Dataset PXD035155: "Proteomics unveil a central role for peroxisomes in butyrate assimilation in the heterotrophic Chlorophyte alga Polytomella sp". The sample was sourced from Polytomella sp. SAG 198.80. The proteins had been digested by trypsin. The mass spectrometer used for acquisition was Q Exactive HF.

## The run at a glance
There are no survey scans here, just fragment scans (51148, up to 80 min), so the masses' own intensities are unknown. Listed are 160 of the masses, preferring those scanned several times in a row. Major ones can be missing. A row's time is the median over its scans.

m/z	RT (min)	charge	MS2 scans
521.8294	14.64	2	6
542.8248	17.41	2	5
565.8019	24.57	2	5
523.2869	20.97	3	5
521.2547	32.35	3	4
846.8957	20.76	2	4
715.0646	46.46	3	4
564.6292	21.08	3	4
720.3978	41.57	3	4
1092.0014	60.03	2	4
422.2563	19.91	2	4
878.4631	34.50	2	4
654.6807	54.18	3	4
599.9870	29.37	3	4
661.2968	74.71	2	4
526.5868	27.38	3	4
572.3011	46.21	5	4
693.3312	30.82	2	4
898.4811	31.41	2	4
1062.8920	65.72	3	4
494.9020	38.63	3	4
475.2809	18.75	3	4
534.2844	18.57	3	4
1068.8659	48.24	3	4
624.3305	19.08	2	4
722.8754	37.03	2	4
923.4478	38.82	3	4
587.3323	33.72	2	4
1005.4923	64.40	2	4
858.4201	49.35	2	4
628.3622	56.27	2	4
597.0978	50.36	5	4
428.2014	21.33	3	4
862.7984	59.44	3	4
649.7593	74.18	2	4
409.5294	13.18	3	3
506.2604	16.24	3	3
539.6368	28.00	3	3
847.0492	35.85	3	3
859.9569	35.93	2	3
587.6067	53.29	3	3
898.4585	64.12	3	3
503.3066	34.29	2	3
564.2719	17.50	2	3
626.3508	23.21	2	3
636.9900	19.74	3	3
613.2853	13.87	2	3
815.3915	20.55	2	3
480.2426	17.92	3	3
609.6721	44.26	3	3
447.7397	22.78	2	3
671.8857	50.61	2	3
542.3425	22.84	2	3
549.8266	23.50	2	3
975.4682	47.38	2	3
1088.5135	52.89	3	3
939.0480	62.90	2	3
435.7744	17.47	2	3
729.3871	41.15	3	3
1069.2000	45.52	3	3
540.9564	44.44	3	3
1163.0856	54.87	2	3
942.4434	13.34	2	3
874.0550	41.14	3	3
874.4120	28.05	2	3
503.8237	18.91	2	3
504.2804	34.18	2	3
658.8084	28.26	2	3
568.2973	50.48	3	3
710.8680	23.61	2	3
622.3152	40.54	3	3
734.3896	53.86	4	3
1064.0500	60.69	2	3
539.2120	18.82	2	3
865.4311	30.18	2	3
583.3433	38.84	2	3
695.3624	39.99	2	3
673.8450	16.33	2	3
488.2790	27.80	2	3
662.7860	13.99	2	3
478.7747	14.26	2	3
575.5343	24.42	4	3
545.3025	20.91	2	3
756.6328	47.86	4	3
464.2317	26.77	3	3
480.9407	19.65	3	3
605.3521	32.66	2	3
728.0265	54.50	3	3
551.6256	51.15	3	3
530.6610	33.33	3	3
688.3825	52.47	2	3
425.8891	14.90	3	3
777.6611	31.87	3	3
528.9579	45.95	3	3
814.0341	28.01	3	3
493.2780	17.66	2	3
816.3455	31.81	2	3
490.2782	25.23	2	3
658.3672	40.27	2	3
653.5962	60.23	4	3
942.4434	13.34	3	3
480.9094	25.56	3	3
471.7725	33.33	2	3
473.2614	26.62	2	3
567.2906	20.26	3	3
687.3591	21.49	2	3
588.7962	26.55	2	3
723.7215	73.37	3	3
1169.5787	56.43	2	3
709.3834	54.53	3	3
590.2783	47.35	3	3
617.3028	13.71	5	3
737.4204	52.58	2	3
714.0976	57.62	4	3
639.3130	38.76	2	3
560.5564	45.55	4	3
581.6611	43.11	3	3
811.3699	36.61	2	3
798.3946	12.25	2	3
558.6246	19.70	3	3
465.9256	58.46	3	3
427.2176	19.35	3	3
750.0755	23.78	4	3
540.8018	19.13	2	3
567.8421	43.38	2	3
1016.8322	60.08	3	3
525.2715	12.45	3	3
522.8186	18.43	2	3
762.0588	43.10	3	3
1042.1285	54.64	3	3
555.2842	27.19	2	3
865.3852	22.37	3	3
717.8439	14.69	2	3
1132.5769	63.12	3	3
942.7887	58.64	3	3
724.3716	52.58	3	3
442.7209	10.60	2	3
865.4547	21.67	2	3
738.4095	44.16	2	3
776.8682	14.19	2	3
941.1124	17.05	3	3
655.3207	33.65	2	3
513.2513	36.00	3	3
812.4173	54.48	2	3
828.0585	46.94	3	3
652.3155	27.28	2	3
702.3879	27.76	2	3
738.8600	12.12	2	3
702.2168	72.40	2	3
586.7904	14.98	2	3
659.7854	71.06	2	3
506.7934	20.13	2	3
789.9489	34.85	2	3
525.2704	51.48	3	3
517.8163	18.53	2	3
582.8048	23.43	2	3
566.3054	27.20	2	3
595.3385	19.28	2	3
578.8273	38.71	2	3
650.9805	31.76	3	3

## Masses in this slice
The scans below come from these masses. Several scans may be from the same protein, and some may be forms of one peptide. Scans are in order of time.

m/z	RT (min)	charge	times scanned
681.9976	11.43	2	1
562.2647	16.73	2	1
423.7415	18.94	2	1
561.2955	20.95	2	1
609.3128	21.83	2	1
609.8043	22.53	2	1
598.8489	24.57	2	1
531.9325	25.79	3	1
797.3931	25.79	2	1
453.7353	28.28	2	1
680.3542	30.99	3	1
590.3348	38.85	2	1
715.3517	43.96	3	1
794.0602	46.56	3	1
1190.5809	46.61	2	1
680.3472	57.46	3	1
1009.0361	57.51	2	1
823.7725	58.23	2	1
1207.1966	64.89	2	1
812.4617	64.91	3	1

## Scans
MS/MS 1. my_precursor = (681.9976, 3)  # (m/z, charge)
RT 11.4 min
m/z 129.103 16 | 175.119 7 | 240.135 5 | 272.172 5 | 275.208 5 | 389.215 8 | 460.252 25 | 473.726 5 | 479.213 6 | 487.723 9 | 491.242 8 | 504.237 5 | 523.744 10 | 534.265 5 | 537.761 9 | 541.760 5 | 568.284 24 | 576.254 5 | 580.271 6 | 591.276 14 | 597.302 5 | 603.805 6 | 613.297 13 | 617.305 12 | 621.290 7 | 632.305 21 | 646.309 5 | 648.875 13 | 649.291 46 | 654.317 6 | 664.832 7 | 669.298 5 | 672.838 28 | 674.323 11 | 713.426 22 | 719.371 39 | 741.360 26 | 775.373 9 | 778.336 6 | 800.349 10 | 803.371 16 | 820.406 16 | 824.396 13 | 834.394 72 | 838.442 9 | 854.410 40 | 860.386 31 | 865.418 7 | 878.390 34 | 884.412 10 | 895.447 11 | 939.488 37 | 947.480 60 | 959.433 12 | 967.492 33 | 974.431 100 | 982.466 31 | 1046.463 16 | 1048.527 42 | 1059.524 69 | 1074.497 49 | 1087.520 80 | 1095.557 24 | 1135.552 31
Peak identities:
175.119: y1
240.135: b2-H2O
460.252: y4
523.744: y10^2+
534.265: b10-NH3^2+
580.271: y11^2+
597.302: y5
621.290: y12-NH3^2+
741.360: y7
824.396: y8-CH4SO
884.412: y17-H2O^2+
959.433: y9
982.466: y10-CH4SO
1046.463: y10
1095.557: y11-CH4SO
Sequence: EKGPNC(+57.02)VVLSAM(+15.99)GSHPTSR as its M+1 isotope
ID confidence: 0.85

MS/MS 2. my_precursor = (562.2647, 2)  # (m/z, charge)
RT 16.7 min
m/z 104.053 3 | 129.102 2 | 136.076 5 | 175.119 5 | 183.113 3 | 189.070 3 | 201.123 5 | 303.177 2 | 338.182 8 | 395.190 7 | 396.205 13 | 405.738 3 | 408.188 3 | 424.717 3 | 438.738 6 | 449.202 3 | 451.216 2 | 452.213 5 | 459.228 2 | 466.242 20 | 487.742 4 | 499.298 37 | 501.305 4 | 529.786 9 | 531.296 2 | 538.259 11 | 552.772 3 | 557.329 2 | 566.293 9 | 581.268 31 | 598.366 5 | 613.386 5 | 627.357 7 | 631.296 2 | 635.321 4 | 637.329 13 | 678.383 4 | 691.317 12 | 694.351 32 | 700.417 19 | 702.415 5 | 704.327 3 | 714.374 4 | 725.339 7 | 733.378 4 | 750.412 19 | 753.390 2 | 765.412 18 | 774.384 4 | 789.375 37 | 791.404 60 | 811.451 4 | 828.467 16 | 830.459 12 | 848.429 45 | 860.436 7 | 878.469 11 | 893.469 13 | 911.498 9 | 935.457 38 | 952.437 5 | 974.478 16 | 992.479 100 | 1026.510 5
Peak identities:
104.053: imm. M
136.076: imm. Y
175.119: y1
189.070: b2
338.182: y2
396.205: y6^2+
424.717: y7^2+
459.228: y8-H2O^2+
466.242: y3
487.742: y9-H2O^2+
581.268: y4
694.351: y5
774.384: y6-NH3
791.404: y6
848.429: y7
935.457: y8
974.478: y9-H2O
992.479: y9
Sequence: MGSGPLDQYR
ID confidence: 0.99

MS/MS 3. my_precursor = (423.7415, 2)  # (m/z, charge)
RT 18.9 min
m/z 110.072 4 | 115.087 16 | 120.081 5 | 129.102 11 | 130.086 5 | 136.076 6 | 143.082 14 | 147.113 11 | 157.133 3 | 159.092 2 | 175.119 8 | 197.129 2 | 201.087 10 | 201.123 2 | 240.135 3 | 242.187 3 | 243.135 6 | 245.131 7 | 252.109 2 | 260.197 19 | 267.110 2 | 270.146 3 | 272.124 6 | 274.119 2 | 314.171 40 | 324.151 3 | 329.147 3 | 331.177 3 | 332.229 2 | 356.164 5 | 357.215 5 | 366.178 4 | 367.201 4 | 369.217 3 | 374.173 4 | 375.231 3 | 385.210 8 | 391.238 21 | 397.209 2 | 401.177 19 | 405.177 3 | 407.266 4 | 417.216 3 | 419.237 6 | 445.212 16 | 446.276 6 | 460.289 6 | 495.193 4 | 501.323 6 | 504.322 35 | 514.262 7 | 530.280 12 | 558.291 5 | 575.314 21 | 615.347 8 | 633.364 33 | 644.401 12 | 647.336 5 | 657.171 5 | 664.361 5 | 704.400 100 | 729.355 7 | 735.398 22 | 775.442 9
Peak identities:
115.087: a2
129.102: y1-H2O
130.086: y1-NH3
143.082: b2
147.113: y1
201.087: internal AE
242.187: y2-H2O
243.135: internal EL
245.131: internal LM
260.197: y2
272.124: internal AAE
314.171: internal AEL
356.164: internal ELM-H2O
374.173: internal ELM
385.210: internal AAEL
391.238: y3
445.212: internal AELM
504.322: y4
615.347: y5-H2O
633.364: y5
704.400: y6
775.442: y7
Sequence: AAAELMLK
ID confidence: 0.99

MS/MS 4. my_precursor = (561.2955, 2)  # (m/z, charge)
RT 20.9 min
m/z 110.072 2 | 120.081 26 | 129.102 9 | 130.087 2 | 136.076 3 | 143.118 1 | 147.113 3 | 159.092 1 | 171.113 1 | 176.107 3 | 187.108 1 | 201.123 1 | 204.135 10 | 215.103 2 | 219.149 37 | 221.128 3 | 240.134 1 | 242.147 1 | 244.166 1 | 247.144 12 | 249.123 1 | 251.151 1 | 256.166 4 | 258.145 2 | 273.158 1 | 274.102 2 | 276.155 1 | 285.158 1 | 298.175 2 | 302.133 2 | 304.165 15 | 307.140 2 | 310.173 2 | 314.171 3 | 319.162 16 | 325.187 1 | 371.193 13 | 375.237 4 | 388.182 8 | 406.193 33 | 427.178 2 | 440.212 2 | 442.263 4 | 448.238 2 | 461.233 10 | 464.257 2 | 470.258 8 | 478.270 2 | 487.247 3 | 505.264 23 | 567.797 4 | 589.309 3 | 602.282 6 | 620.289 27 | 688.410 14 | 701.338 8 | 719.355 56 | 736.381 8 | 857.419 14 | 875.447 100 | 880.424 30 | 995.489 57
Peak identities:
120.081: imm. F
129.102: y1-H2O
130.087: y1-NH3
147.113: y1
187.108: y2-NH3
204.135: y2
215.103: internal VD
219.149: a2
247.144: b2
256.166: internal VGV
302.133: y3-NH3
304.165: b3
314.171: internal VVD
319.162: y3
371.193: internal GVVD
388.182: y4-H2O
406.193: y4
487.247: y5-H2O
505.264: y5
602.282: y6-H2O
620.289: y6
719.355: y7
875.447: y9
Sequence: FVGVVDVSN(+0.98)GK
ID confidence: 0.99

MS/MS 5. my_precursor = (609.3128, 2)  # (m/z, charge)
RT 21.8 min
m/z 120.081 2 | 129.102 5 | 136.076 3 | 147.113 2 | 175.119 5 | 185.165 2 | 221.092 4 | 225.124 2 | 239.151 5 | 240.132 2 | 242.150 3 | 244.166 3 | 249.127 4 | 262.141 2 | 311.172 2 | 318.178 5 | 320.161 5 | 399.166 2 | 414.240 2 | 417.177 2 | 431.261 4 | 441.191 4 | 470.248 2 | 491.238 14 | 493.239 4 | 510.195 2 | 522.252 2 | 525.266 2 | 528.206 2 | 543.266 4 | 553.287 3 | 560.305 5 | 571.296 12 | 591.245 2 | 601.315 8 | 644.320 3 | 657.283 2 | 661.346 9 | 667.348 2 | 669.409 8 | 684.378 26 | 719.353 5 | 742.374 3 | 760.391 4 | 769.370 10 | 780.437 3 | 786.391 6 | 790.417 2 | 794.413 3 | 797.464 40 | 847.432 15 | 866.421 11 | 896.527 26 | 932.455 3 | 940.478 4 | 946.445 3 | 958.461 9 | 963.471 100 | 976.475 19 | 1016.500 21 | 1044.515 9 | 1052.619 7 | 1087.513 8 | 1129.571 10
Peak identities:
129.102: y1-H2O
147.113: y1
225.124: b2-NH3
242.150: b2
318.178: y3
431.261: y4
560.305: y5
644.320: y6-NH3
661.346: y6
847.432: y7
958.461: y8-H2O
976.475: y8
1087.513: y9-NH3
Sequence: LQEWTELNGK
ID confidence: 0.99

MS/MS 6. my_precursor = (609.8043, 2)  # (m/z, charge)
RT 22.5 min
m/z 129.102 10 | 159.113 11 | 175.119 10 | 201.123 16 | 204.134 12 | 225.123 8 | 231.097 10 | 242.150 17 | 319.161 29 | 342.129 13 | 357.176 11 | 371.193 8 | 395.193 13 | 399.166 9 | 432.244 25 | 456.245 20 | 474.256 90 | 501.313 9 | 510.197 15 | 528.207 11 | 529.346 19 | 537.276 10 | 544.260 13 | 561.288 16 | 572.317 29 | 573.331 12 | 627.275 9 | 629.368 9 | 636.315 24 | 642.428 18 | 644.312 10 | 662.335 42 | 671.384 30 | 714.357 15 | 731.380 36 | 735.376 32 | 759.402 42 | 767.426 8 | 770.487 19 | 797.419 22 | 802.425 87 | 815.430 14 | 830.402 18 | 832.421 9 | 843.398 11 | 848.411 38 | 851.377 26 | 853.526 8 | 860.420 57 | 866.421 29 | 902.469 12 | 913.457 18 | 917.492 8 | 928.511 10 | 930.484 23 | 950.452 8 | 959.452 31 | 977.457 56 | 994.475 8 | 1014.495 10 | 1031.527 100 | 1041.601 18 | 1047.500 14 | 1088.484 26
Relative to scan 5, the neutral mass is about 0.98 Da heavier. Shared peaks include scan 5's b2. Moved by the same mass: scan 5's y3 to 319.161, y4 to 432.244, y5 to 561.288, y6 to 662.335, y7 to 848.411.
Peak identities:
129.102: y1-H2O
204.134: y2
225.123: b2-NH3
242.150: b2
319.161: y3
371.193: b3
432.244: y4
544.260: y5-NH3
561.288: y5
662.335: y6
830.402: y7-H2O
848.411: y7
959.452: y8-H2O
977.457: y8
1088.484: y9-NH3
Sequence: LQEWTELN(+0.98)GK
ID confidence: 0.99

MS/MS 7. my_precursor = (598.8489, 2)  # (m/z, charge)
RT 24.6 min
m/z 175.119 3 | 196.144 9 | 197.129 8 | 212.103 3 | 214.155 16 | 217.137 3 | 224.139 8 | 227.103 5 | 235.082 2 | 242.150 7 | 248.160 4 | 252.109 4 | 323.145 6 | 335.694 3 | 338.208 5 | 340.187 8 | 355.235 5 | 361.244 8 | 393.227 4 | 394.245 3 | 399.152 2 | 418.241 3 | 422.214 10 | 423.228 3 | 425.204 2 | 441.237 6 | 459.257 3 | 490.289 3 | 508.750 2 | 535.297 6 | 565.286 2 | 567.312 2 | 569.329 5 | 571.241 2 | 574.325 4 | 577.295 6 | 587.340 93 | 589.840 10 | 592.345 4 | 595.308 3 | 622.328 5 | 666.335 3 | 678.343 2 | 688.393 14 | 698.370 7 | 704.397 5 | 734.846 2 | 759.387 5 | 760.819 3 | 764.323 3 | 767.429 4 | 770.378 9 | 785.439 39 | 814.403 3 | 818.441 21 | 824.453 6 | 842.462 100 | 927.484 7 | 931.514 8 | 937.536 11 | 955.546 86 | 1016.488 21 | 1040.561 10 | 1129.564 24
Peak identities:
214.155: a2
224.139: b2-H2O
227.103: internal PE
242.150: b2
248.160: y2
335.694: y6-H2O^2+
338.208: b3-NH3
340.187: internal PEL
355.235: b3
361.244: y3
393.227: y7^2+
394.245: b4-H2O
425.204: internal PTPE
441.237: internal TPEL
490.289: y4
569.329: y5-H2O
587.340: y5
589.840: precursor-H2O^2+
592.345: b6-H2O
688.393: y6
767.429: y7-H2O
785.439: y7
818.441: b8-H2O
824.453: y8-H2O
842.462: y8
937.536: y9-H2O
955.546: y9
Sequence: QLLGPTPELTK
ID confidence: 0.99

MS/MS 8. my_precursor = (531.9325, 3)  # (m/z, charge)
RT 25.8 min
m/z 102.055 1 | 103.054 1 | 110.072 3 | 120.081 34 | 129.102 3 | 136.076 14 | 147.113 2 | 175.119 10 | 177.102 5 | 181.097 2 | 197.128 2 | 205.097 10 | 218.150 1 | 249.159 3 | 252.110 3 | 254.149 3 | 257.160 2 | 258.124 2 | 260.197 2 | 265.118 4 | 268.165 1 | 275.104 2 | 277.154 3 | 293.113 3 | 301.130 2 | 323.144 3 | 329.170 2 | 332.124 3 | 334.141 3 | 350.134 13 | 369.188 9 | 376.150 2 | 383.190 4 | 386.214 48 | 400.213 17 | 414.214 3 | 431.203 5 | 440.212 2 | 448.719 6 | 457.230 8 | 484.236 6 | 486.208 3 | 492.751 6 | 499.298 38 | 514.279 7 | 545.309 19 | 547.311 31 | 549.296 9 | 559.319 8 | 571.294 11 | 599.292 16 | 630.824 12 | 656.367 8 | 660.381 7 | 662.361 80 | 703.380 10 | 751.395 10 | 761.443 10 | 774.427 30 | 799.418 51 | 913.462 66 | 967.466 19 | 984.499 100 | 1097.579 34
Peak identities:
102.055: imm. E
110.072: imm. H
120.081: imm. F
136.076: imm. Y
175.119: y1
177.102: a2
205.097: b2
249.159: internal YL-CO
252.110: internal NH
265.118: internal EY-CO
275.104: internal EY-H2O
277.154: internal YL
293.113: internal EY
301.130: internal HY
323.144: internal ANH
332.124: internal GEY-H2O
334.141: b3
350.134: internal GEY
369.188: y3-NH3
386.214: y3
400.213: y6^2+
414.214: internal HYI
448.719: y7-NH3^2+
457.230: y7^2+
484.236: y8-NH3^2+
486.208: internal ANHY
492.751: y8^2+
499.298: y4
549.296: y9^2+
630.824: y10^2+
662.361: y5
799.418: y6
913.462: y7
967.466: y8-NH3
984.499: y8
1097.579: y9
Sequence: FGEYLANHYIPNR
ID confidence: 0.99

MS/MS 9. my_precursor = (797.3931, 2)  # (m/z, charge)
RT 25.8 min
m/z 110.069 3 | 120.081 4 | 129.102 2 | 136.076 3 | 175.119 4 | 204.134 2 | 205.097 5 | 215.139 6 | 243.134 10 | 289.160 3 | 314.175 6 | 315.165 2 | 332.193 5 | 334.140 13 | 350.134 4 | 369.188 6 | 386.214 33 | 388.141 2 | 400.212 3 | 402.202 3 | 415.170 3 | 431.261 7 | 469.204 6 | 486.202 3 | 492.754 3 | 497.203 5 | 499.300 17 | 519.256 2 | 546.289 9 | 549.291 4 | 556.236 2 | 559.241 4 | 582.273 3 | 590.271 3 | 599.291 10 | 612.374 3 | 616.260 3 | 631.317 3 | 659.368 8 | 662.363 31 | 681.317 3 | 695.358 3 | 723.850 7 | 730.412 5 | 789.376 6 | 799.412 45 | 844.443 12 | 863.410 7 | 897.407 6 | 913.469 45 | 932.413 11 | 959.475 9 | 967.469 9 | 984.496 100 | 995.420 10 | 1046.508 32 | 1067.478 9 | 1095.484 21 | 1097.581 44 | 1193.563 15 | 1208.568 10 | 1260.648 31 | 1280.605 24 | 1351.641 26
Same neutral mass as scan 8, at another charge and at about the same time. Recurring here: that scan's y5, y6, y6^2+, y7, y8, y8^2+, y9 and y9^2+.
Peak identities:
110.069: imm. H
120.081: imm. F
136.076: imm. Y
175.119: y1
205.097: b2
289.160: y2
334.140: b3
350.134: internal GEY
369.188: y3-NH3
386.214: y3
400.212: y6^2+
415.170: internal NHY
469.204: a4
492.754: y8^2+
497.203: b4
499.300: y4
549.291: y9^2+
662.363: y5
681.317: b6
695.358: y11^2+
723.850: y12^2+
799.412: y6
913.469: y7
932.413: b8
967.469: y8-NH3
984.496: y8
1095.484: b9
1097.581: y9
1208.568: b10
1260.648: y10
Sequence: FGEYLANHYIPNR
ID confidence: 0.99

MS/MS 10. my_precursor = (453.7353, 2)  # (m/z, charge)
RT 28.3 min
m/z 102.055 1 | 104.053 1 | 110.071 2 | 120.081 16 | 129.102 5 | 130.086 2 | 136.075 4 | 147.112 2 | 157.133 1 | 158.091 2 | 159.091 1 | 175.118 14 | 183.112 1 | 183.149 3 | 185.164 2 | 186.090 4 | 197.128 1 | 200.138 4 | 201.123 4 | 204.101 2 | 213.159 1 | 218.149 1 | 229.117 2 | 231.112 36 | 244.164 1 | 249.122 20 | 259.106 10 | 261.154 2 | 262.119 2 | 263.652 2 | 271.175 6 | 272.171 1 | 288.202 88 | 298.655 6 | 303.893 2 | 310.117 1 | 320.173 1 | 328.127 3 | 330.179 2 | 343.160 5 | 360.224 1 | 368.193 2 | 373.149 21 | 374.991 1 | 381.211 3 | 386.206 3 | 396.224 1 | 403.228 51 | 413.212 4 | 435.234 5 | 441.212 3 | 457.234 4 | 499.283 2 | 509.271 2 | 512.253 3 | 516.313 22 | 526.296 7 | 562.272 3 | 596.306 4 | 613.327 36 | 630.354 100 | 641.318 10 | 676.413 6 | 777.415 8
Peak identities:
102.055: a1
120.081: imm. F
158.091: y1-NH3
175.118: y1
201.123: internal ID-CO
229.117: internal ID
249.122: a2
259.106: b2-H2O
262.119: internal FN
271.175: y2-NH3
288.202: y2
343.160: internal NID
373.149: b3-H2O
386.206: y3-NH3
403.228: y3
499.283: y4-NH3
516.313: y4
613.327: y5-NH3
630.354: y5
777.415: y6
Sequence: EFNIDLR
ID confidence: 0.99

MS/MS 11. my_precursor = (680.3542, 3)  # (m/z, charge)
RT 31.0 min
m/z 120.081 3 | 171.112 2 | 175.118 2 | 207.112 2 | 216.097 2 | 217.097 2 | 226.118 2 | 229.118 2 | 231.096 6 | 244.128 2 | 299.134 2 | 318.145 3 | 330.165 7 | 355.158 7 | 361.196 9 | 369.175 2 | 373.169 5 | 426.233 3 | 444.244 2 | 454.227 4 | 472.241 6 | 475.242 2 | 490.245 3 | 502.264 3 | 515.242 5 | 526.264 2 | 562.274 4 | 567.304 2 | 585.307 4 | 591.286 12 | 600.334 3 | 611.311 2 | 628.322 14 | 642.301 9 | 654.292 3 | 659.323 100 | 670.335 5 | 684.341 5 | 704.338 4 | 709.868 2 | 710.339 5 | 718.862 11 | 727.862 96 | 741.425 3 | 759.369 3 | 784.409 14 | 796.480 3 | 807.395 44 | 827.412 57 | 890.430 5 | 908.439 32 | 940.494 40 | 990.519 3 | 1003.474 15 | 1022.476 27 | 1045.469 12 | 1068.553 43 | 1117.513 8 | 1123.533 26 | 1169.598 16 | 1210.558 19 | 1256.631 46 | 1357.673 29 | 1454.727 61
Peak identities:
175.118: y1
226.118: b3-H2O
229.118: internal EV
231.096: internal TE
244.128: b3
330.165: internal TEV
355.158: b4-H2O
361.196: y2
373.169: b4
444.244: a5
454.227: b5-H2O
472.241: b5
515.242: internal PTSTQ
526.264: y8-NH3^2+
567.304: b6-H2O
585.307: y9^2+
591.286: y4
628.322: internal PTSTQI
670.335: y11-H2O^2+
710.339: y5-H2O
718.862: y12-H2O^2+
727.862: y12^2+
784.409: y13^2+
827.412: y6
940.494: y7
1068.553: y8
1169.598: y9
1256.631: y10
1357.673: y11
1454.727: y12
Sequence: AATEVIPTSTQIVHTEWR
ID confidence: 0.99

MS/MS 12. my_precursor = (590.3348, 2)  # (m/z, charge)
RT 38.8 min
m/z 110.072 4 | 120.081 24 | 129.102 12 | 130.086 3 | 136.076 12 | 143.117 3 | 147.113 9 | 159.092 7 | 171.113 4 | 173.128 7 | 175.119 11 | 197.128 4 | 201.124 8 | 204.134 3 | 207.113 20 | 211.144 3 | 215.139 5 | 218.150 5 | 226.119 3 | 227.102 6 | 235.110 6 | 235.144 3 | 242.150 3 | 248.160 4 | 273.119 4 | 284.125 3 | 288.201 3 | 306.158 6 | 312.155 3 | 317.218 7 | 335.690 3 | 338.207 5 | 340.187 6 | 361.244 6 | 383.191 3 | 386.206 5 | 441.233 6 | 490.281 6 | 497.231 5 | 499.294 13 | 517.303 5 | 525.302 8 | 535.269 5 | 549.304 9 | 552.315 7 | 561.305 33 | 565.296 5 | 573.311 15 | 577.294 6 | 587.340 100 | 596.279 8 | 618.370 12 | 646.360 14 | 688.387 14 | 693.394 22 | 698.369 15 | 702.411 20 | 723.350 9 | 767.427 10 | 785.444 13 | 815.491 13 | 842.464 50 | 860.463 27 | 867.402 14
Compared with scan 7, this peptide measures about 17.03 Da lighter. The peaks in common include scan 7's y2, y3, y5, y6, y7 and y8. Moved by the same mass: scan 7's b3 to 338.207.
Peak identities:
129.102: y1-H2O
130.086: y1-NH3
147.113: y1
197.128: a2
207.113: b2-H2O
248.160: y2
335.690: y6-H2O^2+
338.207: b3
340.187: internal PEL
361.244: y3
441.233: internal TPEL
587.340: y5
688.387: y6
767.427: y7-H2O
785.444: y7
842.464: y8
Sequence: (-17.03)-QLLGPTPELTK
ID confidence: 0.99

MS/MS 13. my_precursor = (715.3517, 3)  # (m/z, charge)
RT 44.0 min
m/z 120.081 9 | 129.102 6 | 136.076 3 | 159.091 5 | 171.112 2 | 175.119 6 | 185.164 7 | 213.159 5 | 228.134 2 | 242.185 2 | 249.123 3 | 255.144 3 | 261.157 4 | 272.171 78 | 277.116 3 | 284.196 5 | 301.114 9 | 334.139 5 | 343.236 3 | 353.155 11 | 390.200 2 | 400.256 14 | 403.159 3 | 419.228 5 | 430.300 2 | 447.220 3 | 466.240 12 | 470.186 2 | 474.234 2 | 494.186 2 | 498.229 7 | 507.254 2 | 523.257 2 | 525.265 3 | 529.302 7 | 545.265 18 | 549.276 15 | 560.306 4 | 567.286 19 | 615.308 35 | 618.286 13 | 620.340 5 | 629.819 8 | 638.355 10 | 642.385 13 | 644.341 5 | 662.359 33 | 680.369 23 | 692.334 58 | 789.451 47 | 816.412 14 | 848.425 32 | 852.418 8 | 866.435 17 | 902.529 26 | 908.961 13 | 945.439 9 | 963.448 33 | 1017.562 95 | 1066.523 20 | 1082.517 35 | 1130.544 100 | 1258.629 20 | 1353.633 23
Peak identities:
120.081: imm. F
159.091: imm. W
175.119: y1
255.144: y2-NH3
272.171: y2
353.155: b3
403.159: internal WTD
466.240: b4
545.265: y5
549.276: b5-H2O
567.286: b5
662.359: b6-H2O
680.369: b6
692.334: y6
848.425: y8
945.439: y9-H2O
963.448: y9
1082.517: b9
1353.633: b12
Sequence: SQHITIWTDVDGVFSADPR
ID confidence: 0.99

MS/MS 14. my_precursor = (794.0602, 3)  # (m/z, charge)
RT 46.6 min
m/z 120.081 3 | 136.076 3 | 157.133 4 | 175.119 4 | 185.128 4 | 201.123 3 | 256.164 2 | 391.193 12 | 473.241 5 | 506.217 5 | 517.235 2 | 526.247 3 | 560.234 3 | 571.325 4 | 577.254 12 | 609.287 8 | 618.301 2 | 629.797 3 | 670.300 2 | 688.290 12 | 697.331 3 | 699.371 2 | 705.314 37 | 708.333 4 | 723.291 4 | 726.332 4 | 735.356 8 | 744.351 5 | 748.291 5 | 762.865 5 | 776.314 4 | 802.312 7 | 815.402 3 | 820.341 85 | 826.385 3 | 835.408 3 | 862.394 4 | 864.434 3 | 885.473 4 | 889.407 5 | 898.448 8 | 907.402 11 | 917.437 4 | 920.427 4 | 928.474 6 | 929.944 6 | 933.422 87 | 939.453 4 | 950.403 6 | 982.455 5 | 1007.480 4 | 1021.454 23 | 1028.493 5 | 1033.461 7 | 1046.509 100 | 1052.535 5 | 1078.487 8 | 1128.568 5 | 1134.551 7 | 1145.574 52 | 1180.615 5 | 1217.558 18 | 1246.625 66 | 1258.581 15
Peak identities:
136.076: imm. Y
157.133: a2
175.119: y1
185.128: b2
201.123: internal TV
256.164: b3
391.193: y3
506.217: y4
560.234: y5-NH3
577.254: y5
688.290: y6-NH3
705.314: y6
726.332: b8-H2O
744.351: b8
820.341: y7
889.407: b9-H2O
933.422: y8
1021.454: b10
1028.493: y9-H2O
1046.509: y9
1134.551: b11
1145.574: y10
1246.625: y11
Sequence: AIAQGSSEYNITVLIDQADSER
ID confidence: 0.99

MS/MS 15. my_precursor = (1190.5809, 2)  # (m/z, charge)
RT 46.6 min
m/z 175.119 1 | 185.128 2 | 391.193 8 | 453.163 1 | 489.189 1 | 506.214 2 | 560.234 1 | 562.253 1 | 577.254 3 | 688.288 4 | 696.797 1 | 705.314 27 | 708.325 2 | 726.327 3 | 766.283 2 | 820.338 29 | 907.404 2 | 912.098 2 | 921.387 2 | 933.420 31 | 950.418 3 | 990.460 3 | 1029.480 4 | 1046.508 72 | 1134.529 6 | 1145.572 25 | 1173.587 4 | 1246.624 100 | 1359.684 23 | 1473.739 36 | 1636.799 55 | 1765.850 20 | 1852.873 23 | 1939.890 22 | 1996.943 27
Same neutral mass as scan 14, at another charge and at about the same time. The peaks in common include that scan's y4, y5, y6, y7, y8, y9, y10 and y11.
Peak identities:
175.119: y1
185.128: b2
391.193: y3
489.189: y4-NH3
506.214: y4
560.234: y5-NH3
577.254: y5
688.288: y6-NH3
705.314: y6
726.327: b8-H2O
820.338: y7
907.404: b9
933.420: y8
990.460: y18-NH3^2+
1029.480: y9-NH3
1046.508: y9
1134.529: b11
1145.572: y10
1246.624: y11
1359.684: y12
1473.739: y13
1636.799: y14
1765.850: y15
1852.873: y16
1939.890: y17
1996.943: y18
Sequence: AIAQGSSEYNITVLIDQADSER
ID confidence: 0.99

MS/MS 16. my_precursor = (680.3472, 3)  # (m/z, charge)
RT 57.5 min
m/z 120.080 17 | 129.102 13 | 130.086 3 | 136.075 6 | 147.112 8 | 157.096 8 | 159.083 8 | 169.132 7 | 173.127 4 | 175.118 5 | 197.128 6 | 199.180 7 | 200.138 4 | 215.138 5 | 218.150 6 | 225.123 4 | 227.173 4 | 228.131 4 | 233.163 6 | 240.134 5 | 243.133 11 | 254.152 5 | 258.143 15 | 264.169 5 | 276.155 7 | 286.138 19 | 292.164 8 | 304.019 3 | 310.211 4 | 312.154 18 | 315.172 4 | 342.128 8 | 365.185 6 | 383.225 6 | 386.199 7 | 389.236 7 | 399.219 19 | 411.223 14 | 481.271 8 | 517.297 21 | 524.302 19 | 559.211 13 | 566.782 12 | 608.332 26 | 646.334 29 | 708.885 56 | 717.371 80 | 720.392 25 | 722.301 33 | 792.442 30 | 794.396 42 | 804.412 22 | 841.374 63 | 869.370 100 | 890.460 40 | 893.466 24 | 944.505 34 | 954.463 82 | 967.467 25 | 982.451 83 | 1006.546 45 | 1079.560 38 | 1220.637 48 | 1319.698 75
Peak identities:
120.080: imm. F
129.102: y1-H2O
130.086: y1-NH3
147.112: y1
254.152: b3-H2O
258.143: y2-H2O
276.155: y2
386.199: y3-H2O
517.297: y4
646.334: y5
717.371: y6
722.301: b7
841.374: a8
869.370: b8
944.505: y8
954.463: a9
982.451: b9
Sequence: ASLQDANFLINLAELQEK with a sodium ion in place of a proton (+21.982 Da) (unlocalised)
ID confidence: 0.90

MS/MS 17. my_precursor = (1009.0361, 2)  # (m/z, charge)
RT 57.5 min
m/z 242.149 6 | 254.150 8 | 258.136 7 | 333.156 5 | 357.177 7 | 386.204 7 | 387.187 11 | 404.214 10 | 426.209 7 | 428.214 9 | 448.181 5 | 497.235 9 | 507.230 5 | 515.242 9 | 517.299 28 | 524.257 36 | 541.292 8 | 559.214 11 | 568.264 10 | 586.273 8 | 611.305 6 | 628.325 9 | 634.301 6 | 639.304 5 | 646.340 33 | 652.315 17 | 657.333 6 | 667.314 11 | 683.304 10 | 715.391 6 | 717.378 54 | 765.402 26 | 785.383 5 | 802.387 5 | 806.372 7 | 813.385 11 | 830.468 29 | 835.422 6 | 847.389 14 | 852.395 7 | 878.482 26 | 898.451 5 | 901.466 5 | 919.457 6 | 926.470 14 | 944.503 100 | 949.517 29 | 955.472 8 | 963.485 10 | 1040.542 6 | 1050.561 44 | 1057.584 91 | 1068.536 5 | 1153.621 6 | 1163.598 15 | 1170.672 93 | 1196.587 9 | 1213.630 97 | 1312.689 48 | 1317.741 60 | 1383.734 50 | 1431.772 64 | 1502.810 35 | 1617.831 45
Compared with scan 16, this peptide measures about 21.96 Da lighter. Shared peaks include scan 16's y4, y5, y6 and y8. Shifted by that mass: scan 16's b8 to 847.389.
Peak identities:
242.149: internal LQ
254.150: b3-H2O
333.156: internal ANF
357.177: internal LQD
386.204: y3-H2O
387.187: y3-NH3
404.214: y3
428.214: internal LQDA
448.181: internal DANF
497.235: b5-H2O
515.242: b5
517.299: y4
568.264: b6-H2O
586.273: b6
628.325: y5-H2O
646.340: y5
683.304: b7-NH3
717.378: y6
830.468: y7
847.389: b8
944.503: y8
1040.542: y9-NH3
1057.584: y9
1170.672: y10
1317.741: y11
1431.772: y12
1502.810: y13
1617.831: y14
Sequence: ASLQDANFLINLAELQEK
ID confidence: 0.99

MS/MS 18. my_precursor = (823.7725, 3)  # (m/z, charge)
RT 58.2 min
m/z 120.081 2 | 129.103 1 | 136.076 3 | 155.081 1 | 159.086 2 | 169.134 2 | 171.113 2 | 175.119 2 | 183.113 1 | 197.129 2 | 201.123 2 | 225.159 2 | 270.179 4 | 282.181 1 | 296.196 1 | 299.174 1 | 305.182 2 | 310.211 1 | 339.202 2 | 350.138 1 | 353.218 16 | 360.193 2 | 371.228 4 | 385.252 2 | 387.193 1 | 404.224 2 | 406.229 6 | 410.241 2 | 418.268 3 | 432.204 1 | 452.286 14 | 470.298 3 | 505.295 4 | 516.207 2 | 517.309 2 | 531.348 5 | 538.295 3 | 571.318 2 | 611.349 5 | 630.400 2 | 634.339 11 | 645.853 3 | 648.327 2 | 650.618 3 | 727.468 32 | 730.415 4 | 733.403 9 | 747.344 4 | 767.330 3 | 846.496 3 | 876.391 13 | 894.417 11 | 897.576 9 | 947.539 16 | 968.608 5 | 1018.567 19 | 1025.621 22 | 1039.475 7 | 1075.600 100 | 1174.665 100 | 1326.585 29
Peak identities:
120.081: imm. F
129.103: y1-H2O
136.076: imm. Y
201.123: y4-NH3^2+
270.179: internal VLG
310.211: internal LPV
339.202: internal AGLP
350.138: b3
371.228: internal VLGT
418.268: y4
432.204: internal HFF
531.348: y5
727.468: y7
747.344: b6
876.391: b7-H2O
894.417: b7
897.576: y9
968.608: y10
1025.621: y11
1039.475: b8-H2O
1326.585: b11-H2O
Sequence: EGYIHFFYEGTVGAGLPVLGTLK as its M+1 isotope
ID confidence: 0.90

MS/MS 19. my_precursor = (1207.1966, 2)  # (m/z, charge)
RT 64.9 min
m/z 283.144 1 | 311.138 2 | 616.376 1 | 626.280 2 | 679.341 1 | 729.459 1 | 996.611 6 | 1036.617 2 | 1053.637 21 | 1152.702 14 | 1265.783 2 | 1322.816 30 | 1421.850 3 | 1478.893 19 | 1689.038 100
Peak identities:
283.144: a2
311.138: b2
616.376: y6
626.280: b5
729.459: y7
996.611: y10
1036.617: y11-NH3
1053.637: y11
1152.702: y12
1265.783: y13
1322.816: y14
1478.893: y16
1689.038: y18
Sequence: FYLSDVPIGVGIVGPGLIGGTLIR
ID confidence: 0.90

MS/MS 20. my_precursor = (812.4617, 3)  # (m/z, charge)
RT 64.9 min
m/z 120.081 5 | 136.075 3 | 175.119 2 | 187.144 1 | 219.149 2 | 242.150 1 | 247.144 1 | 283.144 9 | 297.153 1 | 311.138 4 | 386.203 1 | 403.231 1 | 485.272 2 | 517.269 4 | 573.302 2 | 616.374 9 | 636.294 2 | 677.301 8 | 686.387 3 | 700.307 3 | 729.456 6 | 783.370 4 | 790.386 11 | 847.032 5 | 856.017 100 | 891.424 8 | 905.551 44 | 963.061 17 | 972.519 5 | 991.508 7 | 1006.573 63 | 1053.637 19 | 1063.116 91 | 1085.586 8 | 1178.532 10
Peak identities: no assignments
Sequence: unassigned

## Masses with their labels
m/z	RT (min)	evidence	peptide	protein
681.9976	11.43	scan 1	EKGPNC(+57.02)VVLSAM(+15.99)GSHPTSR as its M+1 isotope	ACT domain-containing protein (A0A7S0V0Y4)
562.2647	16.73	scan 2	MGSGPLDQYR	ACT domain-containing protein (A0A7S0V0Y4)
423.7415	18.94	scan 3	AAAELMLK	ACT domain-containing protein (A0A7S0V0Y4)
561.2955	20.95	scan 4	FVGVVDVSN(+0.98)GK	ACT domain-containing protein (A0A7S0V0Y4)
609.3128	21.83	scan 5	LQEWTELNGK	ACT domain-containing protein (A0A7S0V0Y4)
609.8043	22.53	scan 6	LQEWTELN(+0.98)GK	ACT domain-containing protein (A0A7S0V0Y4)
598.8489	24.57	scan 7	QLLGPTPELTK	ACT domain-containing protein (A0A7S0V0Y4)
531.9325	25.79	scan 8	FGEYLANHYIPNR	ACT domain-containing protein (A0A7S0V0Y4)
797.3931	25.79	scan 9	FGEYLANHYIPNR	ACT domain-containing protein (A0A7S0V0Y4)
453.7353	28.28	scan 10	EFNIDLR	ACT domain-containing protein (A0A7S0V0Y4)
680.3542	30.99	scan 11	AATEVIPTSTQIVHTEWR	ACT domain-containing protein (A0A7S0V0Y4)
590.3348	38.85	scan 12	(-17.03)-QLLGPTPELTK	ACT domain-containing protein (A0A7S0V0Y4)
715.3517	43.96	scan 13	SQHITIWTDVDGVFSADPR	ACT domain-containing protein (A0A7S0V0Y4)
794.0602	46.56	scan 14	AIAQGSSEYNITVLIDQADSER	ACT domain-containing protein (A0A7S0V0Y4)
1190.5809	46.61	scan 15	AIAQGSSEYNITVLIDQADSER	ACT domain-containing protein (A0A7S0V0Y4)
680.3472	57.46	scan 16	ASLQDANFLINLAELQEK, carrying a sodium ion in place of a proton (+21.982 Da) at an undetermined site	ACT domain-containing protein (A0A7S0V0Y4)
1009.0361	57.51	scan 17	ASLQDANFLINLAELQEK	ACT domain-containing protein (A0A7S0V0Y4)
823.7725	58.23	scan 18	EGYIHFFYEGTVGAGLPVLGTLK as its M+1 isotope	ACT domain-containing protein (A0A7S0V0Y4)
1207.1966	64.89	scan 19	FYLSDVPIGVGIVGPGLIGGTLIR	ACT domain-containing protein (A0A7S0V0Y4)
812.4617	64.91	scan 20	not assigned	-

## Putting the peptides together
- Scans 1, 2, 3, 4, 5, 6, 7, 8, 9, 10, 11, 12, 13, 14, 15, 16, 17, 18 and 19: 14 peptides of ACT domain-containing protein (PPAR00522_LOCUS12570, A0A7S0V0Y4, Polytomella parva). These scans cover residues 71-88, 105-131, 145-162, 169-179, 266-275, 314-332, 528-549, 558-581, 593-599, 637-649, 681-690, 698-720 and 845-855 of its 922 residues.